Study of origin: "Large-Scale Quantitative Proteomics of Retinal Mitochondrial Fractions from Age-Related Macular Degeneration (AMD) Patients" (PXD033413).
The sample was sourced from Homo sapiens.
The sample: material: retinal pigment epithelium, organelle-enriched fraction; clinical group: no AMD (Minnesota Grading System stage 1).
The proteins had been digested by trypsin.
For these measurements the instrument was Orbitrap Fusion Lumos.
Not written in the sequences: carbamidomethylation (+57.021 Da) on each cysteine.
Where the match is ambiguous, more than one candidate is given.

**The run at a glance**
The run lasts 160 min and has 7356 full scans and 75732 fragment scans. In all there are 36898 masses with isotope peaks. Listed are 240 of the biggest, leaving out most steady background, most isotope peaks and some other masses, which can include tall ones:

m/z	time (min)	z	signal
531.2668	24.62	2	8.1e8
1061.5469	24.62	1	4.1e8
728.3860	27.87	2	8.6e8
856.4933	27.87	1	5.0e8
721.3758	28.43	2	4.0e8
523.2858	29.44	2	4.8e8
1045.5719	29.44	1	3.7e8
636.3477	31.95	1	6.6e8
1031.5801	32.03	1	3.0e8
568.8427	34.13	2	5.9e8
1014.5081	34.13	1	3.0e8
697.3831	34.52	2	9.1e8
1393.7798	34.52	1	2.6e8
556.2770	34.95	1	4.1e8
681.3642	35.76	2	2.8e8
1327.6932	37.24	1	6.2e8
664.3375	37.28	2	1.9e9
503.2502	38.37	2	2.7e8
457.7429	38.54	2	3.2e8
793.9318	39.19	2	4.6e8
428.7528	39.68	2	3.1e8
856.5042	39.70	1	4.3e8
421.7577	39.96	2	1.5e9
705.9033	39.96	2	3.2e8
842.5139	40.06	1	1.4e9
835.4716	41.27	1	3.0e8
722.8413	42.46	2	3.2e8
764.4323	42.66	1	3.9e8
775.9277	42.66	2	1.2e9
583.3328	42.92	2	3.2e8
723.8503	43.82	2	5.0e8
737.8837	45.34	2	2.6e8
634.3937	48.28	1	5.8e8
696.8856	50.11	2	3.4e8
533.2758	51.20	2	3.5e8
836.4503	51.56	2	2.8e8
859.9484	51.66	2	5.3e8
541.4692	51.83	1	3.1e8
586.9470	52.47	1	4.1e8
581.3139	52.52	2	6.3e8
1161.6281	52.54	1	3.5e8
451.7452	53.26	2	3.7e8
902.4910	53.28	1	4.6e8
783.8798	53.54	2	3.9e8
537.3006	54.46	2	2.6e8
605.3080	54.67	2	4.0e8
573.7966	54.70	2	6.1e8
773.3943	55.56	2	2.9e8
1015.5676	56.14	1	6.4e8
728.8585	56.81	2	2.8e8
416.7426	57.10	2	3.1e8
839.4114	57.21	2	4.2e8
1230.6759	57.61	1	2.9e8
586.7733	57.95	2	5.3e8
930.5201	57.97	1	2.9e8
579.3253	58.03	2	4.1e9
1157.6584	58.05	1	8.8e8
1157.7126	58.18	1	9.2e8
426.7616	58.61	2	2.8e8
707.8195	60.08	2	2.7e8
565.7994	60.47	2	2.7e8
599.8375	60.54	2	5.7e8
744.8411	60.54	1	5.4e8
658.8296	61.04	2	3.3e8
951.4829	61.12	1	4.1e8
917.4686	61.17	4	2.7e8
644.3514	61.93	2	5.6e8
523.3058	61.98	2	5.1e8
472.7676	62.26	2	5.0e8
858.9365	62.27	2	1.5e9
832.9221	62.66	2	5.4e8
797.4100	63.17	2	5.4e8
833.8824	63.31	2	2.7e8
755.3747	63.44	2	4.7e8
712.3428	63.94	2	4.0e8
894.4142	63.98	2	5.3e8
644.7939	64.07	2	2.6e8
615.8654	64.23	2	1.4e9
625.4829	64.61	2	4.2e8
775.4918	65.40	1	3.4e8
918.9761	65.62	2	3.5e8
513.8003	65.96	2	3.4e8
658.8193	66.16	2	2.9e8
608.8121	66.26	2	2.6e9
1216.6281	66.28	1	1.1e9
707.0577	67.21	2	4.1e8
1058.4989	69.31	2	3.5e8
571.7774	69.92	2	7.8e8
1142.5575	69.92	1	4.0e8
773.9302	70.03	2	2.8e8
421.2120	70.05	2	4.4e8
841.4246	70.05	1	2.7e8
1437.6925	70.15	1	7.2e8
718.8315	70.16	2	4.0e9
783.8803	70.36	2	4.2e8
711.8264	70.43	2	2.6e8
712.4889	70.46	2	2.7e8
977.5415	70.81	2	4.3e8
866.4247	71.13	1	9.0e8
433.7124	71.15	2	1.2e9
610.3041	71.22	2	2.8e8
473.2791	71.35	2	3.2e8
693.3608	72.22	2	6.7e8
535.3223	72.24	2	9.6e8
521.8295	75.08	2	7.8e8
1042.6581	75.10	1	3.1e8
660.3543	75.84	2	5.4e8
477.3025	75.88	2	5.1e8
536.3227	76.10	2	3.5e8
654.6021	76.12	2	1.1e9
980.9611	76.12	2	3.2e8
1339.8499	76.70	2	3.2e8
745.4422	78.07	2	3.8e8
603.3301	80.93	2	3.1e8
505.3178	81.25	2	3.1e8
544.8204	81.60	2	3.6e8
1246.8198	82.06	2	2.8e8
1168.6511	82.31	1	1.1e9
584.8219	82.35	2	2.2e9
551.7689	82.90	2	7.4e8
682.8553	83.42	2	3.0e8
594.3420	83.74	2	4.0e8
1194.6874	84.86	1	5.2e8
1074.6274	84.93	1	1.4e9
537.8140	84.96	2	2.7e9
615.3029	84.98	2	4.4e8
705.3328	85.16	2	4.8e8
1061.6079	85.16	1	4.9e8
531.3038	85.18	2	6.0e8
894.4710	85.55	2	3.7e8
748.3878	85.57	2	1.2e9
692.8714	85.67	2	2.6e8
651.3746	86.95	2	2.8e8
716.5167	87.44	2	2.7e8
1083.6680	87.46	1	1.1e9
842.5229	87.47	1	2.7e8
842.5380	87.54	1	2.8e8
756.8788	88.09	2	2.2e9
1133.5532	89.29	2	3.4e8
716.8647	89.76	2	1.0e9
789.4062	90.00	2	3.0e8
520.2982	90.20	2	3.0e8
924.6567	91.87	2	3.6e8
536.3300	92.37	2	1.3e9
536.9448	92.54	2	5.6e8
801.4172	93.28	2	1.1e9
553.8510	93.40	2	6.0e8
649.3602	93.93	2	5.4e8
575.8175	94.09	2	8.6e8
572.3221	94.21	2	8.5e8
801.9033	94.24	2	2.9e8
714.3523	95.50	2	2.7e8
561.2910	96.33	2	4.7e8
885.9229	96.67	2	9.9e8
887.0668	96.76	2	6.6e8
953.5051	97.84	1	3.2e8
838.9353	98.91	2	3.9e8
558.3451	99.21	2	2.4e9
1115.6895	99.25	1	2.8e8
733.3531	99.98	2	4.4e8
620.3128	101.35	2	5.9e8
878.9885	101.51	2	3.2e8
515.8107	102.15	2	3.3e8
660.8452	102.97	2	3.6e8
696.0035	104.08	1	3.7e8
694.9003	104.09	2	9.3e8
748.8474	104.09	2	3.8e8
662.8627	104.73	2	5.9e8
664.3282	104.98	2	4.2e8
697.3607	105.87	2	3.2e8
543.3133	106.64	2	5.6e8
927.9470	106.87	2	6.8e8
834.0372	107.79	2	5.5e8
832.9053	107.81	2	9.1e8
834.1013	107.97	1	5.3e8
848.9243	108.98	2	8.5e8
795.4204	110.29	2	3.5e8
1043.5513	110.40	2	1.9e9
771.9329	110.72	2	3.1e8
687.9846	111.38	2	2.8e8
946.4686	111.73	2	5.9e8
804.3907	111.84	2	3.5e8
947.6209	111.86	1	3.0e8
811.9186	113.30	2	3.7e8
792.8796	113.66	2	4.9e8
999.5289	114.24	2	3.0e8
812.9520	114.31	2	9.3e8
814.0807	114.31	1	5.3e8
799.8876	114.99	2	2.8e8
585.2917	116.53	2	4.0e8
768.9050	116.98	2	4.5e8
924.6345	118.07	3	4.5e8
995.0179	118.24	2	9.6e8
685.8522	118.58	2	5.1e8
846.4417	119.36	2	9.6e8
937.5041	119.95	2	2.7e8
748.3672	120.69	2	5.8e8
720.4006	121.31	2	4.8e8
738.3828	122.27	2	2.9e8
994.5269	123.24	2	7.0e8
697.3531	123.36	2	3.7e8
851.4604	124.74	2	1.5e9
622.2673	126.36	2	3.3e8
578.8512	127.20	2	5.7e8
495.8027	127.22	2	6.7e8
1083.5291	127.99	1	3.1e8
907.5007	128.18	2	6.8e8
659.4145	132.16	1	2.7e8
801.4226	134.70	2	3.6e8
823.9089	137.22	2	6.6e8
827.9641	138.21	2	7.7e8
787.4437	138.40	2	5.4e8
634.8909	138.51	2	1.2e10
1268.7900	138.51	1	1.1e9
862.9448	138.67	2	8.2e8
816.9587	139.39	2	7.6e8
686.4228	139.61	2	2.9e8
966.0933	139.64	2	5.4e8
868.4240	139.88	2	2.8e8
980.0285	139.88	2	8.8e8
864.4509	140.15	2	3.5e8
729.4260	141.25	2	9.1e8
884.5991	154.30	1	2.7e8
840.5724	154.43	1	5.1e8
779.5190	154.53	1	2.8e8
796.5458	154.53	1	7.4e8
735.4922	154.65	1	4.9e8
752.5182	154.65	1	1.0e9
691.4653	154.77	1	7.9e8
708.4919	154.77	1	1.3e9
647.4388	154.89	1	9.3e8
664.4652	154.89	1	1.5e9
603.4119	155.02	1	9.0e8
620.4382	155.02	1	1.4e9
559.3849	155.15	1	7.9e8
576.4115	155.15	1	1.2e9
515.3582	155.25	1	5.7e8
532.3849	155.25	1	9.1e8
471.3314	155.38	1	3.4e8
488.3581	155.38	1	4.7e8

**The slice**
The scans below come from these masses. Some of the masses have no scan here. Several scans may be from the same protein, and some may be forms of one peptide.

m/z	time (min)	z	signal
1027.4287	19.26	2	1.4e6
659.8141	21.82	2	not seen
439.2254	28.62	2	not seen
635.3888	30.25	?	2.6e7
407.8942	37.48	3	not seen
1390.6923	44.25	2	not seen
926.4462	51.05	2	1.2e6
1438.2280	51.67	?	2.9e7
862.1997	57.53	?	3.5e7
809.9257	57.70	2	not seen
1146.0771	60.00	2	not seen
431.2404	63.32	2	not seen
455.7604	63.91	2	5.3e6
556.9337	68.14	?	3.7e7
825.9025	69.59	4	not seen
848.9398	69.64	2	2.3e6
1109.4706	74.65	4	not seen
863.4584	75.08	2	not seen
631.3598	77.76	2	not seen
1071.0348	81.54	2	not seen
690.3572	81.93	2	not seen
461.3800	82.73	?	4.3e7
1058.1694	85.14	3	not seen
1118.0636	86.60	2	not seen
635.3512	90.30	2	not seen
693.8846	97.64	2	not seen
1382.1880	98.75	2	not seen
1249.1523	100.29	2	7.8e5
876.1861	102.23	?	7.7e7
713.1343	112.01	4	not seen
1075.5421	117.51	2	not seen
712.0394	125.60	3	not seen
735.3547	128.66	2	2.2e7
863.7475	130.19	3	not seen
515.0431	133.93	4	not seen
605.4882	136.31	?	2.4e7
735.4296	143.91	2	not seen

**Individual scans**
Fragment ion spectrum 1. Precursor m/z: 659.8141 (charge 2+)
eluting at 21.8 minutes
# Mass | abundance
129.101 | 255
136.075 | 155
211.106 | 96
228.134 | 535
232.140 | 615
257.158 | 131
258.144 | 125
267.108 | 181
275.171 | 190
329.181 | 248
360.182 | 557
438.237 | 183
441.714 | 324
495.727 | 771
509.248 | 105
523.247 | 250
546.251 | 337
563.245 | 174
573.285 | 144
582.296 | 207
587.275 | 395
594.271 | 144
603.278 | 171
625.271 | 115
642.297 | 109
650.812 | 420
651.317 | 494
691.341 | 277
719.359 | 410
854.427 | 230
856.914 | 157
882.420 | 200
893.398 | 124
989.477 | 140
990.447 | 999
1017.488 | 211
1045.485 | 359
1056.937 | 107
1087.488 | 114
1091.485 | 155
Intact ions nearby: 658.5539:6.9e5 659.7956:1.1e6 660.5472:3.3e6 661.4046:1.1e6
Annotation: y9 990.45, y9^2+ 495.73, y2 232.14, b2 228.13, prec-H2O^2+ M+1 651.32, prec-H2O^2+ 650.81, y10^2+ 546.25, y6 691.34, b3 329.18, y5 563.25, y11^2+ 603.28, y10 1091.49, y11-H2O^2+ 594.27, y8 893.40, b10 1087.49, b2-NH3 211.11
Peptide matches:
* LNTPSDKSEDGR (almost certain)
Protein: Transmembrane protein 70, mitochondrial (TMEM70, Q9BUB7)

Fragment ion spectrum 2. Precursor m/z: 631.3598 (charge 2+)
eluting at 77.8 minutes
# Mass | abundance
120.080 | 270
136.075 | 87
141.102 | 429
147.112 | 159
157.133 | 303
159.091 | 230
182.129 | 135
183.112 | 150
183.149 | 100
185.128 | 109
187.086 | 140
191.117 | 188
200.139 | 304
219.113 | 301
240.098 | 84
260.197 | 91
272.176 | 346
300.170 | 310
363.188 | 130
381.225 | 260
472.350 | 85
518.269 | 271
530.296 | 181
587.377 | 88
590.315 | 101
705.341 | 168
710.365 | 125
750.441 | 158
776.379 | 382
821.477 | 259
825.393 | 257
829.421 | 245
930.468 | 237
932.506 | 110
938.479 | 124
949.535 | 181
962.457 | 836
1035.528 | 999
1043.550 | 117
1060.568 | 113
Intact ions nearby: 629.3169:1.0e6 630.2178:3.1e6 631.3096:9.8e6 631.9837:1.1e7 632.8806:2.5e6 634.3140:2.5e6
Annotation: a2 157.13, y7 821.48, y8 949.54, y9-H2O^2+ 530.30, y1 147.11, y6 750.44, y9-NH3 1060.57, y8-NH3 932.51, b2 185.13, y2 260.20, y5 587.38, imm. Y 136.08, y4 472.35
Peptide matches:
* ALQQAYDVLIK (almost certain)
Protein: DENN domain-containing protein 4C (DENND4C, Q5VZ89)
Probable co-eluting peptide: LWWADQVSEK (2+), giving b2 300.17, y3 363.19, y5 590.32, y6 705.34, y7 776.38, y8 962.46

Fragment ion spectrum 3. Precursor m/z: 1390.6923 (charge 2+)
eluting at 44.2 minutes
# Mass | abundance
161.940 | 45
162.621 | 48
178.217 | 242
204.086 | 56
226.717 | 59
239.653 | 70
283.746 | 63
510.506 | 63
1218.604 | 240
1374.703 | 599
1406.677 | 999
Annotation: y11 1406.68, b12 1374.70
Peptide matches:
* AEVSRIESLEFLDEMELLEQLMR (about even)
Protein: Leucine carboxyl methyltransferase 1 (LCMT1, Q9UIC8), if the peptide is right

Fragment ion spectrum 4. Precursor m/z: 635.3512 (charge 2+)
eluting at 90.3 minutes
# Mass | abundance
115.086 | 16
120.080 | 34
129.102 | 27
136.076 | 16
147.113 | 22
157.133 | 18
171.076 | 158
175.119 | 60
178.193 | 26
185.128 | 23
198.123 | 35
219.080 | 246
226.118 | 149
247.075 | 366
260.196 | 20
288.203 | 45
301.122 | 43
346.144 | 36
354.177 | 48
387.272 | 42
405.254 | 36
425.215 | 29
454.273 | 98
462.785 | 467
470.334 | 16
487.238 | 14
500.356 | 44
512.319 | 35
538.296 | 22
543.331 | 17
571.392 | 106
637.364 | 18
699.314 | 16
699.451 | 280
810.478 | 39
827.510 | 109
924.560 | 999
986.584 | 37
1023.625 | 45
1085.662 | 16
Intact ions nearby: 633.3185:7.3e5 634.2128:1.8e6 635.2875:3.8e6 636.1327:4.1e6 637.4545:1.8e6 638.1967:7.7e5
Annotation: y8 924.56, y8^2+ 462.79, b2 247.08, y6 699.45, a2 219.08, int(PQ) 226.12, y7 827.51, y5 571.39, y8-NH3^2+ 454.27, y1 175.12, int(PQQ) 354.18, y2 288.20, y9 1023.63, y4 500.36, y3 387.27, y7-NH3 810.48, b3 346.14, y9^2+ 512.32, int(PQ-CO) 198.12, int(PQQA) 425.22, int(AL) 185.13, int(PQQAL) 538.30, int(PQQALV) 637.36, int(AL-CO) 157.13, b6 699.31
Peptide matches:
* N(+0.98)MVPQQALVIR (almost certain)
Protein: Sodium/potassium-transporting ATPase subunit alpha-1 (ATP1A1, P05023) (or a close relative)

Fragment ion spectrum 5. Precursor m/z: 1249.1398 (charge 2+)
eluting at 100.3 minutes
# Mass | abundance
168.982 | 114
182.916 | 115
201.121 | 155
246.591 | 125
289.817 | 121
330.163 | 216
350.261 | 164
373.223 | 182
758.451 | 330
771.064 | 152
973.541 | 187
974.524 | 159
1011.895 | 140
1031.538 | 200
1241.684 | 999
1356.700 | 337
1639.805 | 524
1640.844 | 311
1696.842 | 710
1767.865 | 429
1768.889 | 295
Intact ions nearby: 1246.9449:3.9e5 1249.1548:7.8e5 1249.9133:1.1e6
Annotation: y12 1241.68, y17 1696.84, y16 1639.81, y18 1767.87, y13 1356.70, y7 758.45, b3 330.16, y10 1031.54, y3 373.22, b2 201.12
Peptide matches:
* SLELSSLAGPGEDPLSADSLGKPTR (highly likely)
Protein: Phosphatidylinositol-3,5-bisphosphate 3-phosphatase MTMR3 (MTMR3, Q13615)

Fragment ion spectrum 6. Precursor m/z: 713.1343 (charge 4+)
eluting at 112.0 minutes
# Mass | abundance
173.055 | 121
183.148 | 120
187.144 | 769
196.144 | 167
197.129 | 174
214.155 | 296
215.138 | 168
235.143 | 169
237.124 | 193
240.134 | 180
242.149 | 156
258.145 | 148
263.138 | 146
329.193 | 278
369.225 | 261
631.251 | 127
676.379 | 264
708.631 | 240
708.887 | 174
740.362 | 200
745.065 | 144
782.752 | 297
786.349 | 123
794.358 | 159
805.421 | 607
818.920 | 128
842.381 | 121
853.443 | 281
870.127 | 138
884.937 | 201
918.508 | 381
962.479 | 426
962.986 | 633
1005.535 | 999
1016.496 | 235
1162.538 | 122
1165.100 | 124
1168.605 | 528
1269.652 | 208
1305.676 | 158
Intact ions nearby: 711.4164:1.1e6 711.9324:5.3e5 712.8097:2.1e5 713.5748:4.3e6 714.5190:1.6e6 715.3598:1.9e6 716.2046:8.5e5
Annotation: y21^3+ 782.75, a2 214.16, y8 853.44, prec-H2O^4+ 708.63, y9 1016.50, y7 740.36, prec-NH3^4+ 708.89, b2 242.15, y20^3+ 745.07, y23^3+ 870.13, y21-NH3^2+ 1165.10
Peptide matches:
* QIYVISTVTRPVPLEHYLFTGNSSK (highly likely)
Protein: Superkiller complex protein 2 (SKIC2, Q15477)
Probable co-eluting peptide: GVTYSLESFLGPR (2+), giving b3 258.15, y3 329.19, y6 676.38, y7 805.42, y8 918.51, y9 1005.54, y10 1168.61, y11 1269.65

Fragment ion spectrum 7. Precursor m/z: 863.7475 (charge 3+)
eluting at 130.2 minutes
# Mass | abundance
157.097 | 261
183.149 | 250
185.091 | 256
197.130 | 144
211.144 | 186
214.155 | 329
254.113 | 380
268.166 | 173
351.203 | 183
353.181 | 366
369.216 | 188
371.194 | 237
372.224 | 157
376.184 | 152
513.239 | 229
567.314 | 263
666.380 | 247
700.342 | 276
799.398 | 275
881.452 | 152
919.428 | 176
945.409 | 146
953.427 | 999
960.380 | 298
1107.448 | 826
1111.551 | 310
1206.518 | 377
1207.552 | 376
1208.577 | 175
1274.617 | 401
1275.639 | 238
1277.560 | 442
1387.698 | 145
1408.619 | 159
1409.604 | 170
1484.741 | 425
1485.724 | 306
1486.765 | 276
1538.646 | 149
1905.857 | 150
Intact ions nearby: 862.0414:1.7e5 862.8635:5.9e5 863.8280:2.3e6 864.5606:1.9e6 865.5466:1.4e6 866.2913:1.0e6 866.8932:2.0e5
Annotation: y17^2+ 953.43, y9 1107.45, y11 1277.56, b3-H2O 254.11, y10 1206.52, b4-H2O 353.18, y8 960.38, b6-H2O 567.31, a2 157.10, b2 185.09, b7-H2O 666.38, b4 371.19, y4 513.24, int(PGLT) 369.22, int(PGL) 268.17, y12 1408.62, y3 376.18, y17 1905.86, int(VP) 197.13
Peptide matches:
* SPSVLTVPGLTEMAVFSCEAHNDK (highly likely)
Protein: Tyrosine-protein kinase Mer (MERTK, Q12866)

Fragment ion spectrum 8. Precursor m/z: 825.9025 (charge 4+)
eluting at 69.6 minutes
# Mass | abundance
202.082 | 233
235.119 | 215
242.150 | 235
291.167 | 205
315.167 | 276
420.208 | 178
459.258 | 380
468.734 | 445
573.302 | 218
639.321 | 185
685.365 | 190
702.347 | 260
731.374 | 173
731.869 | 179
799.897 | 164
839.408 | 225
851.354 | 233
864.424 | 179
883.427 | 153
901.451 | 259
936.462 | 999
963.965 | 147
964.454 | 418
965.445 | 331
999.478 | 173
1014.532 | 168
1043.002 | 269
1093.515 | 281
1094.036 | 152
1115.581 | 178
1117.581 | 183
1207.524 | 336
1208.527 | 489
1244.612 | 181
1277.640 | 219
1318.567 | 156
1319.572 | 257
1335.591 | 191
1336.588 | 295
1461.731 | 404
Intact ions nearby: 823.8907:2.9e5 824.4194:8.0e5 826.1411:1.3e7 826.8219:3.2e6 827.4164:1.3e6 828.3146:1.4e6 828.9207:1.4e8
Annotation: y9 936.46, y9^2+ 468.73, y14 1461.73, y5 459.26, y22^2+ 1093.52, y21^2+ 1043.00, y7 702.35, b7 901.45, int(IQ) 242.15, y8 839.41, y12 1277.64, y6 573.30, int(HP) 235.12, y3 291.17, b5 685.37, y12^2+ 639.32, b21^2+ 1117.58, y14^2+ M+1 731.87, y8^2+ 420.21, b9 1115.58, y20^2+ 999.48, y14^2+ 731.37, b8 1014.53, y15^2+ 799.90, b7-H2O 883.43, y19^2+ 963.97
Peptide matches:
* KEIQWESLTTSAAEGAHPSPLMPHENPASGK (almost certain)
Protein: G-protein coupled receptor 143 (GPR143, P51810)

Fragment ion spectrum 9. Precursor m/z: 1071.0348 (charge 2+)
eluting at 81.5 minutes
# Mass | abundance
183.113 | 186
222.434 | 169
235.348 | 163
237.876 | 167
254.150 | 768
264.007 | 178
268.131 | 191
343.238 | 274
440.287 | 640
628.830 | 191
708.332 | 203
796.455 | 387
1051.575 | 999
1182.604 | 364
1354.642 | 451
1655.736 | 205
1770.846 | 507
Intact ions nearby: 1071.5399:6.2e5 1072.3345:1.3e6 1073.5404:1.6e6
Annotation: y11 1051.58, b3-H2O 254.15, y4 440.29, y18 1770.85, y14 1354.64, y8 796.46, y12 1182.60, y3 343.24, b2-H2O 183.11
Peptide matches:
* LSAVPTSMGDMPSAPATSPPVK (highly likely)
Protein: Katanin-interacting protein (KATNIP, O60303)

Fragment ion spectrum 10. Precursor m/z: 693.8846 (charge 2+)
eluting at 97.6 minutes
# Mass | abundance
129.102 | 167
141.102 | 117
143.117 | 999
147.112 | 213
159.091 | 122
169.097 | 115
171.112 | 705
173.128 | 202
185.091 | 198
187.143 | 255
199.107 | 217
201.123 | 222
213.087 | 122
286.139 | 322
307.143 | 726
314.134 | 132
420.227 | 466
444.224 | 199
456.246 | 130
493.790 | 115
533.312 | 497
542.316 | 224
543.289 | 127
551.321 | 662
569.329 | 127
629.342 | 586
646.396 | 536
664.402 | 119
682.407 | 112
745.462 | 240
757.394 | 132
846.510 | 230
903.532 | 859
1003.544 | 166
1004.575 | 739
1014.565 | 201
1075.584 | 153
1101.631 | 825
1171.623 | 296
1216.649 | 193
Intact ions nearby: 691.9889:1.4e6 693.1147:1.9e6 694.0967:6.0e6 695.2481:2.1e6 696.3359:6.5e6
Annotation: a2 143.12, y8 903.53, y10 1101.63, y9 1004.58, y2 307.14, b2 171.11, y10^2+ 551.32, y5 646.40, y4 533.31, y3 420.23, b3 286.14, y6 745.46, y7 846.51, y10-H2O^2+ 542.32, int(TV) 201.12, int(PT) 199.11, y1 147.11, int(TV-CO) 173.13, int(DP-CO) 185.09, y11 1216.65, y1-H2O 129.10, int(DPT) 314.13, int(PTGTV) 456.25, int(PTGTVI) 569.33, int(DP) 213.09, y9-H2O^2+ 493.79
Peptide matches:
* GLDPTGTVILLCK (almost certain)
Protein: Superkiller complex protein 2 (SKIC2, Q15477)

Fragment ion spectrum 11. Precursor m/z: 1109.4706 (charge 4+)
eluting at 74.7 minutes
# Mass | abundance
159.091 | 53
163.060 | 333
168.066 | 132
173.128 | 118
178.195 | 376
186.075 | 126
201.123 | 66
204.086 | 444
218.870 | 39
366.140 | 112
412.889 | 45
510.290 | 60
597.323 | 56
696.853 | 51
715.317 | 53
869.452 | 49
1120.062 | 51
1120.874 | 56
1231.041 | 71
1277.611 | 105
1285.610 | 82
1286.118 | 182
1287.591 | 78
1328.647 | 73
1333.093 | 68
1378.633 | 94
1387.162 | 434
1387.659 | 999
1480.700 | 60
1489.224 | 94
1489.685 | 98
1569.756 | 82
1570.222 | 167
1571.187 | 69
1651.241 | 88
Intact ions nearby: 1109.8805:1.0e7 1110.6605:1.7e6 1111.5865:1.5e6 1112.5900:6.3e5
Annotation: Y1^2+ M+1 1387.66, oxonium HexNAc 204.09, Y1^2+ 1387.16, Y0^2+ M+1 1286.12, oxonium HexNAc-2H2O 168.07, oxonium HexNAc-H2O 186.08, a2 173.13, oxonium HexHexNAc 366.14, Y3^2+ 1569.76, Y0^2+ 1285.61, b2 201.12, b12 1480.70, y4 510.29, y5 597.32, imm. W 159.09
Peptide matches:
* SLLWTETFMNKENQN(+1864.63)HSYSLK (highly likely)
Protein: Integrin alpha-V (ITGAV, P06756)

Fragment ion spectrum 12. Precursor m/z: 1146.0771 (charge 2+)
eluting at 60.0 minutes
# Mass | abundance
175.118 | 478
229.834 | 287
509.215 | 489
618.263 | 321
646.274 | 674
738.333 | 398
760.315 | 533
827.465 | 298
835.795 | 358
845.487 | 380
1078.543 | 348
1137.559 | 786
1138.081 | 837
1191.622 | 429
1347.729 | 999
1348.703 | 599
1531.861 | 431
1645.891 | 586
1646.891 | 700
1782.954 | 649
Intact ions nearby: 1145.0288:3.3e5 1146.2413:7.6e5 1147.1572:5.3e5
Annotation: y13 1347.73, prec-NH3^2+ 1137.56, y16 M+1 1646.89, b5 646.27, y17 1782.95, y16 1645.89, b6 760.32, b4 509.22, y1 175.12, y15 1531.86, y11 1191.62, y7 738.33, y10 1078.54
Peptide matches:
* NQEHHNALGVILQVSSNSTSR (highly likely)
Protein: Superkiller complex protein 2 (SKIC2, Q15477)

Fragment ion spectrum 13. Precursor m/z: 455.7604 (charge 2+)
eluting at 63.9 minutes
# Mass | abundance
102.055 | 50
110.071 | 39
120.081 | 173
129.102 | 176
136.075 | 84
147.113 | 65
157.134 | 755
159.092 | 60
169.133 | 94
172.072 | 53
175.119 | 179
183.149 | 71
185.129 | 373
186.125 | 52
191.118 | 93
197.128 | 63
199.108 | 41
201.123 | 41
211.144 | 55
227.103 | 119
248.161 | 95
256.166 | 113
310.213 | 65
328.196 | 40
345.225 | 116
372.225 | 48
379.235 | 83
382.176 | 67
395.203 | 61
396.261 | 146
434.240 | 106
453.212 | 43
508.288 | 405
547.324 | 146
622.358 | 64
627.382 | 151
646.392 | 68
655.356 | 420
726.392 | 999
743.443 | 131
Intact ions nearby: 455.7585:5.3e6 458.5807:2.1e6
Annotation: y6 726.39, a2 157.13, y5 655.36, y4 508.29, b2 185.13, y1 175.12, imm. F 120.08, y3 345.23, b3 256.17, imm. Y 136.08, int(AFY) 382.18, int(AFYA) 453.21, y3-NH3 328.20
Peptide matches:
* ALAFYAVR (almost certain)
Protein: E3 ubiquitin-protein ligase TRIM47 (TRIM47, Q96LD4)

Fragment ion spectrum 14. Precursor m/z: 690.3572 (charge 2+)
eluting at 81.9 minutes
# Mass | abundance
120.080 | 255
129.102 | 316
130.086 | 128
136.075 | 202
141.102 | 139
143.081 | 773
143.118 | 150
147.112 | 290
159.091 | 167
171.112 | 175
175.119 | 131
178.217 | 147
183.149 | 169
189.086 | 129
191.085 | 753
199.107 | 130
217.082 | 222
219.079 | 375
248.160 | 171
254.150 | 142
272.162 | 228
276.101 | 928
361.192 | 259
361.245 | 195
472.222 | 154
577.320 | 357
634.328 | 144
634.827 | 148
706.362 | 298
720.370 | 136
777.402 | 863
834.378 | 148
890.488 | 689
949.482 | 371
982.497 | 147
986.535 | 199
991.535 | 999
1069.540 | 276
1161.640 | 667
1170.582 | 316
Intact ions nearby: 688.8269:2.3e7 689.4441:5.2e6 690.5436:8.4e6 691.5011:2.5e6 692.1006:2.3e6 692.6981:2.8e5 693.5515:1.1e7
Annotation: y9 991.54, b3 276.10, y7 777.40, a2 191.09, y8 890.49, y11 1161.64, b2 219.08, y5 577.32, y1-H2O 129.10, y6 706.36, y1 147.11, int(GLT) 272.16, int(ES) 217.08, y3 361.25, int(GL) 171.11, y2 248.16, b5-H2O 472.22, int(GL-CO) 143.12, int(GLT-H2O) 254.15, int(ES-CO) 189.09, y1-NH3 130.09
Peptide matches:
* SMGLTLAESELTK (almost certain)
Protein: Rho guanine nucleotide exchange factor 12 (ARHGEF12, Q9NZN5)

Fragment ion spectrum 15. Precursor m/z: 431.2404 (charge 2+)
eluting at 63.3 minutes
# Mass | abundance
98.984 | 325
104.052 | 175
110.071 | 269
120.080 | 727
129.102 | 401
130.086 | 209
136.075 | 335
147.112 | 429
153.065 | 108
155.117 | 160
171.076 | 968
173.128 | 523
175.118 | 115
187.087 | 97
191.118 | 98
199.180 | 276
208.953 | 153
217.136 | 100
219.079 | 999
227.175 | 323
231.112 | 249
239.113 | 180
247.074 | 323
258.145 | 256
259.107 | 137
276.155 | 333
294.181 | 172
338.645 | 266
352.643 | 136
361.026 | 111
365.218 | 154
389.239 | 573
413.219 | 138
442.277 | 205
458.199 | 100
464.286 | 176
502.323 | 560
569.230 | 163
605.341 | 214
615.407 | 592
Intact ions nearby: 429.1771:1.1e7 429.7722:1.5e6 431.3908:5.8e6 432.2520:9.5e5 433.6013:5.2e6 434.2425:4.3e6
Annotation: a2 219.08, y5 615.41, y3 389.24, y4 502.32, y1 147.11, y1-H2O 129.10, y2 276.16, b2 247.07, y2-H2O 258.15, y1-NH3 130.09, imm. M 104.05, y6-NH3^2+ 365.22
Peptide matches:
* DMIILEK (almost certain)
Protein: Mitochondrial calcium uniporter regulator 1 (MCUR1, Q96AQ8)

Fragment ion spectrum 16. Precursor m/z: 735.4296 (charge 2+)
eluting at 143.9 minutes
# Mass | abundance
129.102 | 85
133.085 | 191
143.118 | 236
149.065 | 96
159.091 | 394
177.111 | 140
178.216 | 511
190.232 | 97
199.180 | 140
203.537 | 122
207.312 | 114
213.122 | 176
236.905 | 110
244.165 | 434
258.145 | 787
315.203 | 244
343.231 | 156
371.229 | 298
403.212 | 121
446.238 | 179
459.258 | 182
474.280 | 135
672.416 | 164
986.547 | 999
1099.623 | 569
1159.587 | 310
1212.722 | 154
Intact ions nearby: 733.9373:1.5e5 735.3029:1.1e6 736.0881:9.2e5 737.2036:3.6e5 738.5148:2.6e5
Annotation: y8 986.55, b3 258.15, y9 1099.62, y2 244.17, imm. W 159.09, b4 371.23, y3 315.20, y6 672.42, a4 343.23, y10 1212.72, y1-H2O 129.10
Peptide matches:
* SGLLLWQLLMAPK (almost certain)
Protein: Probable E3 ubiquitin-protein ligase HECTD4 (HECTD4, Q9Y4D8)

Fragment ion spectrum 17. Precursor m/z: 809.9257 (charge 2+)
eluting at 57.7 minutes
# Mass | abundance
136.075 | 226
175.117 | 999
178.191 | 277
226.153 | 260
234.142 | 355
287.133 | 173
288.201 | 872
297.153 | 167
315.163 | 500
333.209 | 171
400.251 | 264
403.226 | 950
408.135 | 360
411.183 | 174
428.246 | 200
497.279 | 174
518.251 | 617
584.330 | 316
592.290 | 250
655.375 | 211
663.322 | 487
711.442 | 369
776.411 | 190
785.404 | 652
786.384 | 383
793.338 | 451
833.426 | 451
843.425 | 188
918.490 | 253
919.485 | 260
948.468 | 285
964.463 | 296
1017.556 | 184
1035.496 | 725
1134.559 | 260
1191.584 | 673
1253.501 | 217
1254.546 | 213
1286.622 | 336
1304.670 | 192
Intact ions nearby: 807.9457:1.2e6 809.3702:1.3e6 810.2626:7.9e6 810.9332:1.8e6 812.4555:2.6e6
Annotation: y11 1035.50, y13 1191.58, y11^2+ 518.25, b3 315.16, y7 663.32, y9 833.43, y2 234.14, b14 1286.62, b6 584.33, y10 964.46, a4 400.25, y12 1134.56, y6 592.29, b7 655.38, b4 428.25, y14 1304.67, y8 776.41, b9 843.43, y3 333.21, b3-H2O 297.15
Peptide matches:
* KADIGVAMGIAGSDVSK (almost certain)
Protein: Sodium/potassium-transporting ATPase subunit alpha-1 (ATP1A1, P05023) (or a close relative)

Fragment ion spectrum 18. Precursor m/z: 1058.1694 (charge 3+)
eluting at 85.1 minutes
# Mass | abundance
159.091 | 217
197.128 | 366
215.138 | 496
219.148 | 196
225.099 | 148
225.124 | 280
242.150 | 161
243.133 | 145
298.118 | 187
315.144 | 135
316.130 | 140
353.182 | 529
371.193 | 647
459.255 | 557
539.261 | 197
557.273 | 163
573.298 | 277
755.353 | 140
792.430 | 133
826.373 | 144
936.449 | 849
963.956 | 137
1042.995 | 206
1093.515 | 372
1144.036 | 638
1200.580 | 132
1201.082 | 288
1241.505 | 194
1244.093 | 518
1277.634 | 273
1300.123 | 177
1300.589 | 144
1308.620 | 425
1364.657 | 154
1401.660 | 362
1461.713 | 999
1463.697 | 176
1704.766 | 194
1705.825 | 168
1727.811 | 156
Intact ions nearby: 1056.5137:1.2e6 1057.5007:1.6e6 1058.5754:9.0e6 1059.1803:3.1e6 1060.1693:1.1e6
Compared with scan 8, the neutral mass is about 128.09 Da lighter. Recurring here: that scan's y5, y6, y9, y12, y14, y19^2+, y21^2+ and y22^2+. Shifted by that mass: that scan's b5 to 557.27 (b4 here).
Annotation: y14 1461.71, y9 936.45, b3 371.19, y23^2+ 1144.04, y5 459.26, b3-H2O 353.18, y25^2+ 1244.09, a2 215.14, y26^2+ 1308.62, y22^2+ 1093.52, y27^2+ 1401.66, y24^2+ M+1 1201.08, b2-H2O 225.12, y6 573.30, y12 1277.63, imm. W 159.09, y21^2+ 1043.00, b4-H2O 539.26, int(WE-H2O) 298.12, b4 557.27, int(IQ) 242.15, y13 1364.66, b2 243.13, int(WE) 316.13, y19^2+ 963.96, int(QW) 315.14, y24^2+ 1200.58
Peptide matches:
* EIQWESLTTSAAEGAHPSPLMPHENPASGK (almost certain)
Protein: G-protein coupled receptor 143 (GPR143, P51810)

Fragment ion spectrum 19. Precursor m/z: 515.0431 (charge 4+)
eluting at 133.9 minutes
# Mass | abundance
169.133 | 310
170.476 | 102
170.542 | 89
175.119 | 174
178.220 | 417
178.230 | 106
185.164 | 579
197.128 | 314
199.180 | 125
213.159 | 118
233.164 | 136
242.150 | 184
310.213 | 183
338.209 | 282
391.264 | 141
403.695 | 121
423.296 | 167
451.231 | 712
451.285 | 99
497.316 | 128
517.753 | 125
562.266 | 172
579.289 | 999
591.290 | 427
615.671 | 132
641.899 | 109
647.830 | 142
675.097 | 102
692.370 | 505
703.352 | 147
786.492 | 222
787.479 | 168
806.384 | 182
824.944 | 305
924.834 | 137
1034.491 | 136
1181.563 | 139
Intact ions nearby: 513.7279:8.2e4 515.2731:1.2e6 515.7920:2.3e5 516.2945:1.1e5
Annotation: a2 185.16, y9^2+ 591.29, y13^2+ 824.94, b3 310.21, y6 806.38, y1 175.12, int(IPVL) 423.30, y11-NH3^2+ 703.35, y10^2+ 647.83, b4-H2O 391.26, y9 1181.56, y8 1034.49, y15^3+ 615.67, y8^2+ 517.75, y6^2+ 403.70, b2 213.16
Peptide matches:
* VIPVLLQLFEVHEEHVR (almost certain)
Protein: Protein-associating with the carboxyl-terminal domain of ezrin (SCYL3, Q8IZE3)

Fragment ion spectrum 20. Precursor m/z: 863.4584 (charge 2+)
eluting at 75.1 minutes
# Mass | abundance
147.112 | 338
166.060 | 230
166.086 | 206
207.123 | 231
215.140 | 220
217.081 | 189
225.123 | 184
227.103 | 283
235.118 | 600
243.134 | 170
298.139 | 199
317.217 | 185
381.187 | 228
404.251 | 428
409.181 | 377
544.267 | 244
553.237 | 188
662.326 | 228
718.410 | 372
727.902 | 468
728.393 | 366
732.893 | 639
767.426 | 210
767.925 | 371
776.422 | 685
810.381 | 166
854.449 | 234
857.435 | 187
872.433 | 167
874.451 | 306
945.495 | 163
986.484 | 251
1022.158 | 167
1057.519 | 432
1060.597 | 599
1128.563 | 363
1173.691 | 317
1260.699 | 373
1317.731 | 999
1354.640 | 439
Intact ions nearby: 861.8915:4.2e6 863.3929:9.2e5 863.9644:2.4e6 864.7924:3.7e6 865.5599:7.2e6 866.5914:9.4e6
Annotation: y14 1317.73, y16^2+ 776.42, int(PH) 235.12, y11 1060.60, y15^2+ 727.90, y4 404.25, b4 409.18, y13 1260.70, y7 718.41, y16-NH3^2+ 767.93, y1 147.11, y12 1173.69, prec-H2O^2+ 854.45, int(PH-CO) 207.12, a4 381.19, y16-H2O^2+ 767.43, b6 553.24, y3 317.22, b9 810.38
Peptide matches:
* SSPHGSLGSVVNSLSGLK (almost certain)
Protein: DENN domain-containing protein 4C (DENND4C, Q5VZ89)

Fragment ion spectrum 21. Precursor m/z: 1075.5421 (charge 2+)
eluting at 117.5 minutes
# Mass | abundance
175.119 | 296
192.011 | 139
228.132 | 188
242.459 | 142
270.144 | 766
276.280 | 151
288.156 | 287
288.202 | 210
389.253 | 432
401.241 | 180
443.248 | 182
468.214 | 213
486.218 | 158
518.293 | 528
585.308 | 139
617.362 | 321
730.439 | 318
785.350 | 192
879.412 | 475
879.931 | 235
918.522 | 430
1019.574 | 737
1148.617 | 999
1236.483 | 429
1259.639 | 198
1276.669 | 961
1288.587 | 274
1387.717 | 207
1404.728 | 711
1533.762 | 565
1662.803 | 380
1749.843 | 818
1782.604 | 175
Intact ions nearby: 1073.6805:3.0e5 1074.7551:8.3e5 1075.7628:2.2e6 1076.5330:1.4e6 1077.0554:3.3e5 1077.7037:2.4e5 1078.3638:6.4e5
Annotation: y10 1148.62, y11 1276.67, y15 1749.84, b3-H2O 270.14, y9 1019.57, y12 1404.73, y13 1533.76, y4 518.29, y3 389.25, y8 918.52, y14 1662.80, y5 617.36, y6 730.44, y1 175.12, b3 288.16, y2 288.20, y12-NH3 1387.72, y11-NH3 1259.64, int(LLSE) 443.25, b4 401.24
Peptide matches:
* SSLLSEEQQETSTLVETIR (almost certain)
Protein: DENN domain-containing protein 4C (DENND4C, Q5VZ89)

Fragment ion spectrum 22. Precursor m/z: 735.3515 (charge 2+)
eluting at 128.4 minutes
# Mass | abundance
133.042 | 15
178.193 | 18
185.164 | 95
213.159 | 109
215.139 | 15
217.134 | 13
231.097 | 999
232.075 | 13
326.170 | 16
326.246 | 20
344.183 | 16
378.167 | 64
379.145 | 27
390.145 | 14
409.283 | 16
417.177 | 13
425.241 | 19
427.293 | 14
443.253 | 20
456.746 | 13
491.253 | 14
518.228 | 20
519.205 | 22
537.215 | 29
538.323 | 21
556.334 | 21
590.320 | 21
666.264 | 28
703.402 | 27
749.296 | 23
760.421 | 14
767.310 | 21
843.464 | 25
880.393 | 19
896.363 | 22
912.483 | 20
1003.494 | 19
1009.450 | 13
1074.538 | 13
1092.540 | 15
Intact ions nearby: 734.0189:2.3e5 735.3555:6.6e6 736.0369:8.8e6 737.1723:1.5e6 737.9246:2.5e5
Annotation: -
Peptide matches: no confident match

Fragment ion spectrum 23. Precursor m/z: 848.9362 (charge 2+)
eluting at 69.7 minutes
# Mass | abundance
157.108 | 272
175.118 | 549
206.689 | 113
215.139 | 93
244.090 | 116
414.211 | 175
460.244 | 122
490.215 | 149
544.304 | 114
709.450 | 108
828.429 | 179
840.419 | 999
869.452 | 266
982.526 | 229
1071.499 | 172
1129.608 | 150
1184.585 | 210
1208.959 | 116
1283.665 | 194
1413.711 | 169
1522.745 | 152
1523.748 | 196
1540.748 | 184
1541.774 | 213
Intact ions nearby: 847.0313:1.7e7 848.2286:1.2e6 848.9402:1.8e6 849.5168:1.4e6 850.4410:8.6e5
Annotation: prec-NH3^2+ 840.42, y1 175.12, y1-H2O 157.11, b7 869.45, b8 982.53, y9 1184.59, y12-NH3 1523.75, y10 1283.67, y12 1540.75, y6 828.43, b3 414.21, y8 1071.50, b12 1522.75, b9 1129.61, int(NE) 244.09
Peptide matches:
* RQEVINELFYTER (almost certain)
Protein: Rho guanine nucleotide exchange factor 12 (ARHGEF12, Q9NZN5)

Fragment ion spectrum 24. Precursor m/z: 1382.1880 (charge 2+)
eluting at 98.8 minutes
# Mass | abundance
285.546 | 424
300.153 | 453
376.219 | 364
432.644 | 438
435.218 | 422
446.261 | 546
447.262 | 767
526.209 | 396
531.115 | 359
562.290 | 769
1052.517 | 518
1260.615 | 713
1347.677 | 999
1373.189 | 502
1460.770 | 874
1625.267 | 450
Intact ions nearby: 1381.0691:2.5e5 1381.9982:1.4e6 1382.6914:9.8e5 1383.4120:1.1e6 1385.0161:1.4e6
Annotation: y13 1347.68, y14 1460.77, b5 562.29, y12 1260.62, prec-H2O^2+ 1373.19, b3 300.15
Peptide matches:
* LADYVVPGCQTVLSPTASEPDTTLTK (about even)
Protein: Probable E3 ubiquitin-protein ligase HECTD4 (HECTD4, Q9Y4D8), if the peptide is right

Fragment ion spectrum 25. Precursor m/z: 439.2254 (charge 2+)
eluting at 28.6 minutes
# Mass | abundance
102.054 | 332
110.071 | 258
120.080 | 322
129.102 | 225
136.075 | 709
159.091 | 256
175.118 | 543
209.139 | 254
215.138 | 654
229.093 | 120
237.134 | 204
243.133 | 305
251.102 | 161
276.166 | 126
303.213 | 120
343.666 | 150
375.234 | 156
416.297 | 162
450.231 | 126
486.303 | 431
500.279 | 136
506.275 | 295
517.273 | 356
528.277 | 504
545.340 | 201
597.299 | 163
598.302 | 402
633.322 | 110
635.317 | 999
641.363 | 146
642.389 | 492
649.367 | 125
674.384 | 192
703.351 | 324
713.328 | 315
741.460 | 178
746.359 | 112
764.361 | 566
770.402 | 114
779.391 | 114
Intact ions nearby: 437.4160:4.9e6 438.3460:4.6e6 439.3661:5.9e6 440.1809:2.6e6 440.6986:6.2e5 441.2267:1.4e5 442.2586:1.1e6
Annotation: y5 635.32, a2 215.14, y6 764.36, y1 175.12, imm. E 102.05, b2 243.13, y4 506.28, y3 375.23, y2 276.17
Peptide matches:
* LEEMVTR (almost certain)
Protein: Tumor susceptibility gene 101 protein (TSG101, Q99816)

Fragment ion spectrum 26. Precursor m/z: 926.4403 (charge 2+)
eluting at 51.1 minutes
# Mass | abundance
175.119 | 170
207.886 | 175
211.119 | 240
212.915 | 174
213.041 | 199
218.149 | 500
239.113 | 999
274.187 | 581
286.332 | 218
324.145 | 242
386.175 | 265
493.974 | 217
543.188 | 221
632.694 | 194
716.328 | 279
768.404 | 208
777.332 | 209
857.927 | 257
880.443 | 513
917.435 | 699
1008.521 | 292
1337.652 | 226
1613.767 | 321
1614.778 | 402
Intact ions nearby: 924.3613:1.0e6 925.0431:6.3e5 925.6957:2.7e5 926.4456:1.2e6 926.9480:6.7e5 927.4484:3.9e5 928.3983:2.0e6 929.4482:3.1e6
Annotation: b2 239.11, prec-H2O^2+ 917.44, y8 880.44, y2 218.15, y14 M+1 1614.78, y14 1613.77, y9 1008.52, b3 386.18, y15^2+ 857.93, a2 211.12, y12 1337.65
Peptide matches:
* HTFEEAEKGFDETLAK (highly likely)
Protein: Serine/threonine-protein kinase mTOR (MTOR, P42345)

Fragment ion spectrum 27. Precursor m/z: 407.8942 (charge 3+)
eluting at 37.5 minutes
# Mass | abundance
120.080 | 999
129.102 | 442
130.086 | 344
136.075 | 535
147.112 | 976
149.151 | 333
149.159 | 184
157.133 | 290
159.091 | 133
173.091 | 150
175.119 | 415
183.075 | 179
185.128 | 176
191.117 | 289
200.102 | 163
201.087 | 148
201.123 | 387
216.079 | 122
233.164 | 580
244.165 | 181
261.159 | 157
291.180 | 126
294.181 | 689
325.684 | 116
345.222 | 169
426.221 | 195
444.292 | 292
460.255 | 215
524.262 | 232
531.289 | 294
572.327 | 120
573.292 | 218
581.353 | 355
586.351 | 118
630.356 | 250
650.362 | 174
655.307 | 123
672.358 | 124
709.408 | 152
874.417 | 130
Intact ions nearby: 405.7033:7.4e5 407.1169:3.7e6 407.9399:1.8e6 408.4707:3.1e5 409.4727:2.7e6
Annotation: y1 175.12, y5 581.35, y4 444.29, b2-NH3 183.08, y3 345.22, b2 200.10, y6 709.41, y5^2+ 291.18
Peptide matches:
* AQAELQHVLGR (almost certain)
Protein: Sphingomyelin phosphodiesterase 2 (SMPD2, O60906)

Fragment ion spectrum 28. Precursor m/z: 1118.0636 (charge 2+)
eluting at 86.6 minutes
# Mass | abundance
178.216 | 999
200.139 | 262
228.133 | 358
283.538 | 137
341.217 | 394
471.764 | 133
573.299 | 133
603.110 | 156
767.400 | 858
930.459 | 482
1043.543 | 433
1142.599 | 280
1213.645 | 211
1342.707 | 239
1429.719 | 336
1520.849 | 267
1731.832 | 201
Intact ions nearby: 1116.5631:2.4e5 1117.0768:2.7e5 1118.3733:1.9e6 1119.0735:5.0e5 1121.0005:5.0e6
Annotation: y6 767.40, y7 930.46, y8 1043.54, b3 341.22, b2 228.13, y12 1429.72, y9 1142.60, a2 200.14, y10 1213.65, y15 1731.83, b5-H2O 573.30
Peptide matches:
* NLLYSSQSEAVLYPVCHVR (almost certain)
Protein: Phosphatidylinositol-3,5-bisphosphate 3-phosphatase MTMR3 (MTMR3, Q13615)

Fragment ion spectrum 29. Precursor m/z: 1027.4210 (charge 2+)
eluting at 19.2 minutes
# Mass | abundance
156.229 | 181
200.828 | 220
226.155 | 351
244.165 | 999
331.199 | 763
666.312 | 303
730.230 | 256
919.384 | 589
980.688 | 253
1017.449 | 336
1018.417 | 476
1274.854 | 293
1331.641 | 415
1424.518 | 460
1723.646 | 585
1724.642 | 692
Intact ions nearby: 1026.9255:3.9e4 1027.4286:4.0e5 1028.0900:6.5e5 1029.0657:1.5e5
Annotation: y2 244.17, y3 331.20, b17 M+1 1724.64, y18^2+ 919.38, b17 1723.65, prec-H2O^2+ 1018.42, y2-H2O 226.16, y10 1017.45, y13^2+ 666.31
Peptide matches:
* TDCSSGDASRPSSDNADSPK (highly likely)
Protein: Rho guanine nucleotide exchange factor 12 (ARHGEF12, Q9NZN5)

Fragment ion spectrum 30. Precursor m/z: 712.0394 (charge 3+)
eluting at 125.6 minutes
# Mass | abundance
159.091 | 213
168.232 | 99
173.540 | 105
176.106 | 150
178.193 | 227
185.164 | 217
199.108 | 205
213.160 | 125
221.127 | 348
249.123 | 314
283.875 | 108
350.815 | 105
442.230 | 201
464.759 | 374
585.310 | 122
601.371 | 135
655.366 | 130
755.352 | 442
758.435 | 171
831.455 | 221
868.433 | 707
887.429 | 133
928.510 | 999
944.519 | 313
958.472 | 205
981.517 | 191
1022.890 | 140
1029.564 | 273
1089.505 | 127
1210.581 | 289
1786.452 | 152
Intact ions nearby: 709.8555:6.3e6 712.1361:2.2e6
Annotation: y8 928.51, y8^2+ 464.76, a2 221.13, b2 249.12, y9 1029.56, y7 831.46, y5 601.37
Peptide matches:
* FTPSPVDFTITPETLQNVK (highly likely)
Protein: Vacuolar protein sorting-associated protein 26C (VPS26C, O14972)

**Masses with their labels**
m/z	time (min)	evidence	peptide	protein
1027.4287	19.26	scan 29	TDCSSGDASRPSSDNADSPK	ARHGEF12
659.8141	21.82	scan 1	LNTPSDKSEDGR	TMEM70
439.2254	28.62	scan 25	LEEMVTR	TSG101
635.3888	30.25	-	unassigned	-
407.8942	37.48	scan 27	AQAELQHVLGR	SMPD2
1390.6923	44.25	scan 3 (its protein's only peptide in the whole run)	AEVSRIESLEFLDEMELLEQLMR (uncertain)	LCMT1, if the peptide is right (rests on one peptide)
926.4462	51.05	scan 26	HTFEEAEKGFDETLAK	MTOR
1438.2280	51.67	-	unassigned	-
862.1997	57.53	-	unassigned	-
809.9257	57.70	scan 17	KADIGVAMGIAGSDVSK	ATP1A1 (or a close relative)
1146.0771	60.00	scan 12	NQEHHNALGVILQVSSNSTSR	SKIC2
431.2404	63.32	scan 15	DMIILEK	MCUR1
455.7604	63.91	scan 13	ALAFYAVR	TRIM47
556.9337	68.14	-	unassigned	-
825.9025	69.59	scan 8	KEIQWESLTTSAAEGAHPSPLMPHENPASGK	GPR143
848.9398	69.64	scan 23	RQEVINELFYTER	ARHGEF12
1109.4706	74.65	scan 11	SLLWTETFMNKENQN(+1864.63)HSYSLK	ITGAV
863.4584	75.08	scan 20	SSPHGSLGSVVNSLSGLK	DENND4C
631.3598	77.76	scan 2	ALQQAYDVLIK	DENND4C
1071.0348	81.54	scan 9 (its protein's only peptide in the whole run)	LSAVPTSMGDMPSAPATSPPVK	KATNIP (rests on one peptide)
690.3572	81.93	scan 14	SMGLTLAESELTK	ARHGEF12
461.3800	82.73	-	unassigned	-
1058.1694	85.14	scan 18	EIQWESLTTSAAEGAHPSPLMPHENPASGK	GPR143
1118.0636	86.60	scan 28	NLLYSSQSEAVLYPVCHVR	MTMR3
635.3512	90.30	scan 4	N(+0.98)MVPQQALVIR	ATP1A1 (or a close relative)
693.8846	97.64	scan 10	GLDPTGTVILLCK	SKIC2
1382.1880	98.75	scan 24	LADYVVPGCQTVLSPTASEPDTTLTK (uncertain)	HECTD4, if the peptide is right
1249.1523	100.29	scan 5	SLELSSLAGPGEDPLSADSLGKPTR	MTMR3
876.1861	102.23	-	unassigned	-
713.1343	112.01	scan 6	QIYVISTVTRPVPLEHYLFTGNSSK	SKIC2
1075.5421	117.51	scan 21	SSLLSEEQQETSTLVETIR	DENND4C
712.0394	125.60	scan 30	FTPSPVDFTITPETLQNVK	VPS26C
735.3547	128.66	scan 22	unassigned	-
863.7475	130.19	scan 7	SPSVLTVPGLTEMAVFSCEAHNDK	MERTK
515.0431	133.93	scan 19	VIPVLLQLFEVHEEHVR	SCYL3
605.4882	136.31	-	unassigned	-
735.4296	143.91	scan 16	SGLLLWQLLMAPK	HECTD4

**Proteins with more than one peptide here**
- Scans 2, 20 and 21: 3 peptides of DENN domain-containing protein 4C (DENND4C, Q5VZ89). These scans cover residues 799-809, 1332-1349 and 1798-1816 of its 1909 residues.
- Scans 4 and 17: 2 peptides of Sodium/potassium-transporting ATPase subunit alpha-1 (ATP1A1, P05023). These scans cover residues 163-173 and 727-743 of its 1023 residues. Each could also come from a close relative.
- Scans 5 and 28: 2 peptides of Phosphatidylinositol-3,5-bisphosphate 3-phosphatase MTMR3 (MTMR3, Q13615). These scans cover residues 549-567 and 647-671 of its 1198 residues.
- Scans 6, 10 and 12: 3 peptides of Superkiller complex protein 2 (SKIC2, Q15477). These scans cover residues 474-498, 708-720 and 849-869 of its 1246 residues.
- Scans 8 and 18: 2 peptides of G-protein coupled receptor 143 (GPR143, P51810). These scans cover residues 325-355 of its 404 residues.
- Scans 14, 23 and 29: 3 peptides of Rho guanine nucleotide exchange factor 12 (ARHGEF12, Q9NZN5). These scans cover residues 292-311, 488-500 and 788-800 of its 1544 residues.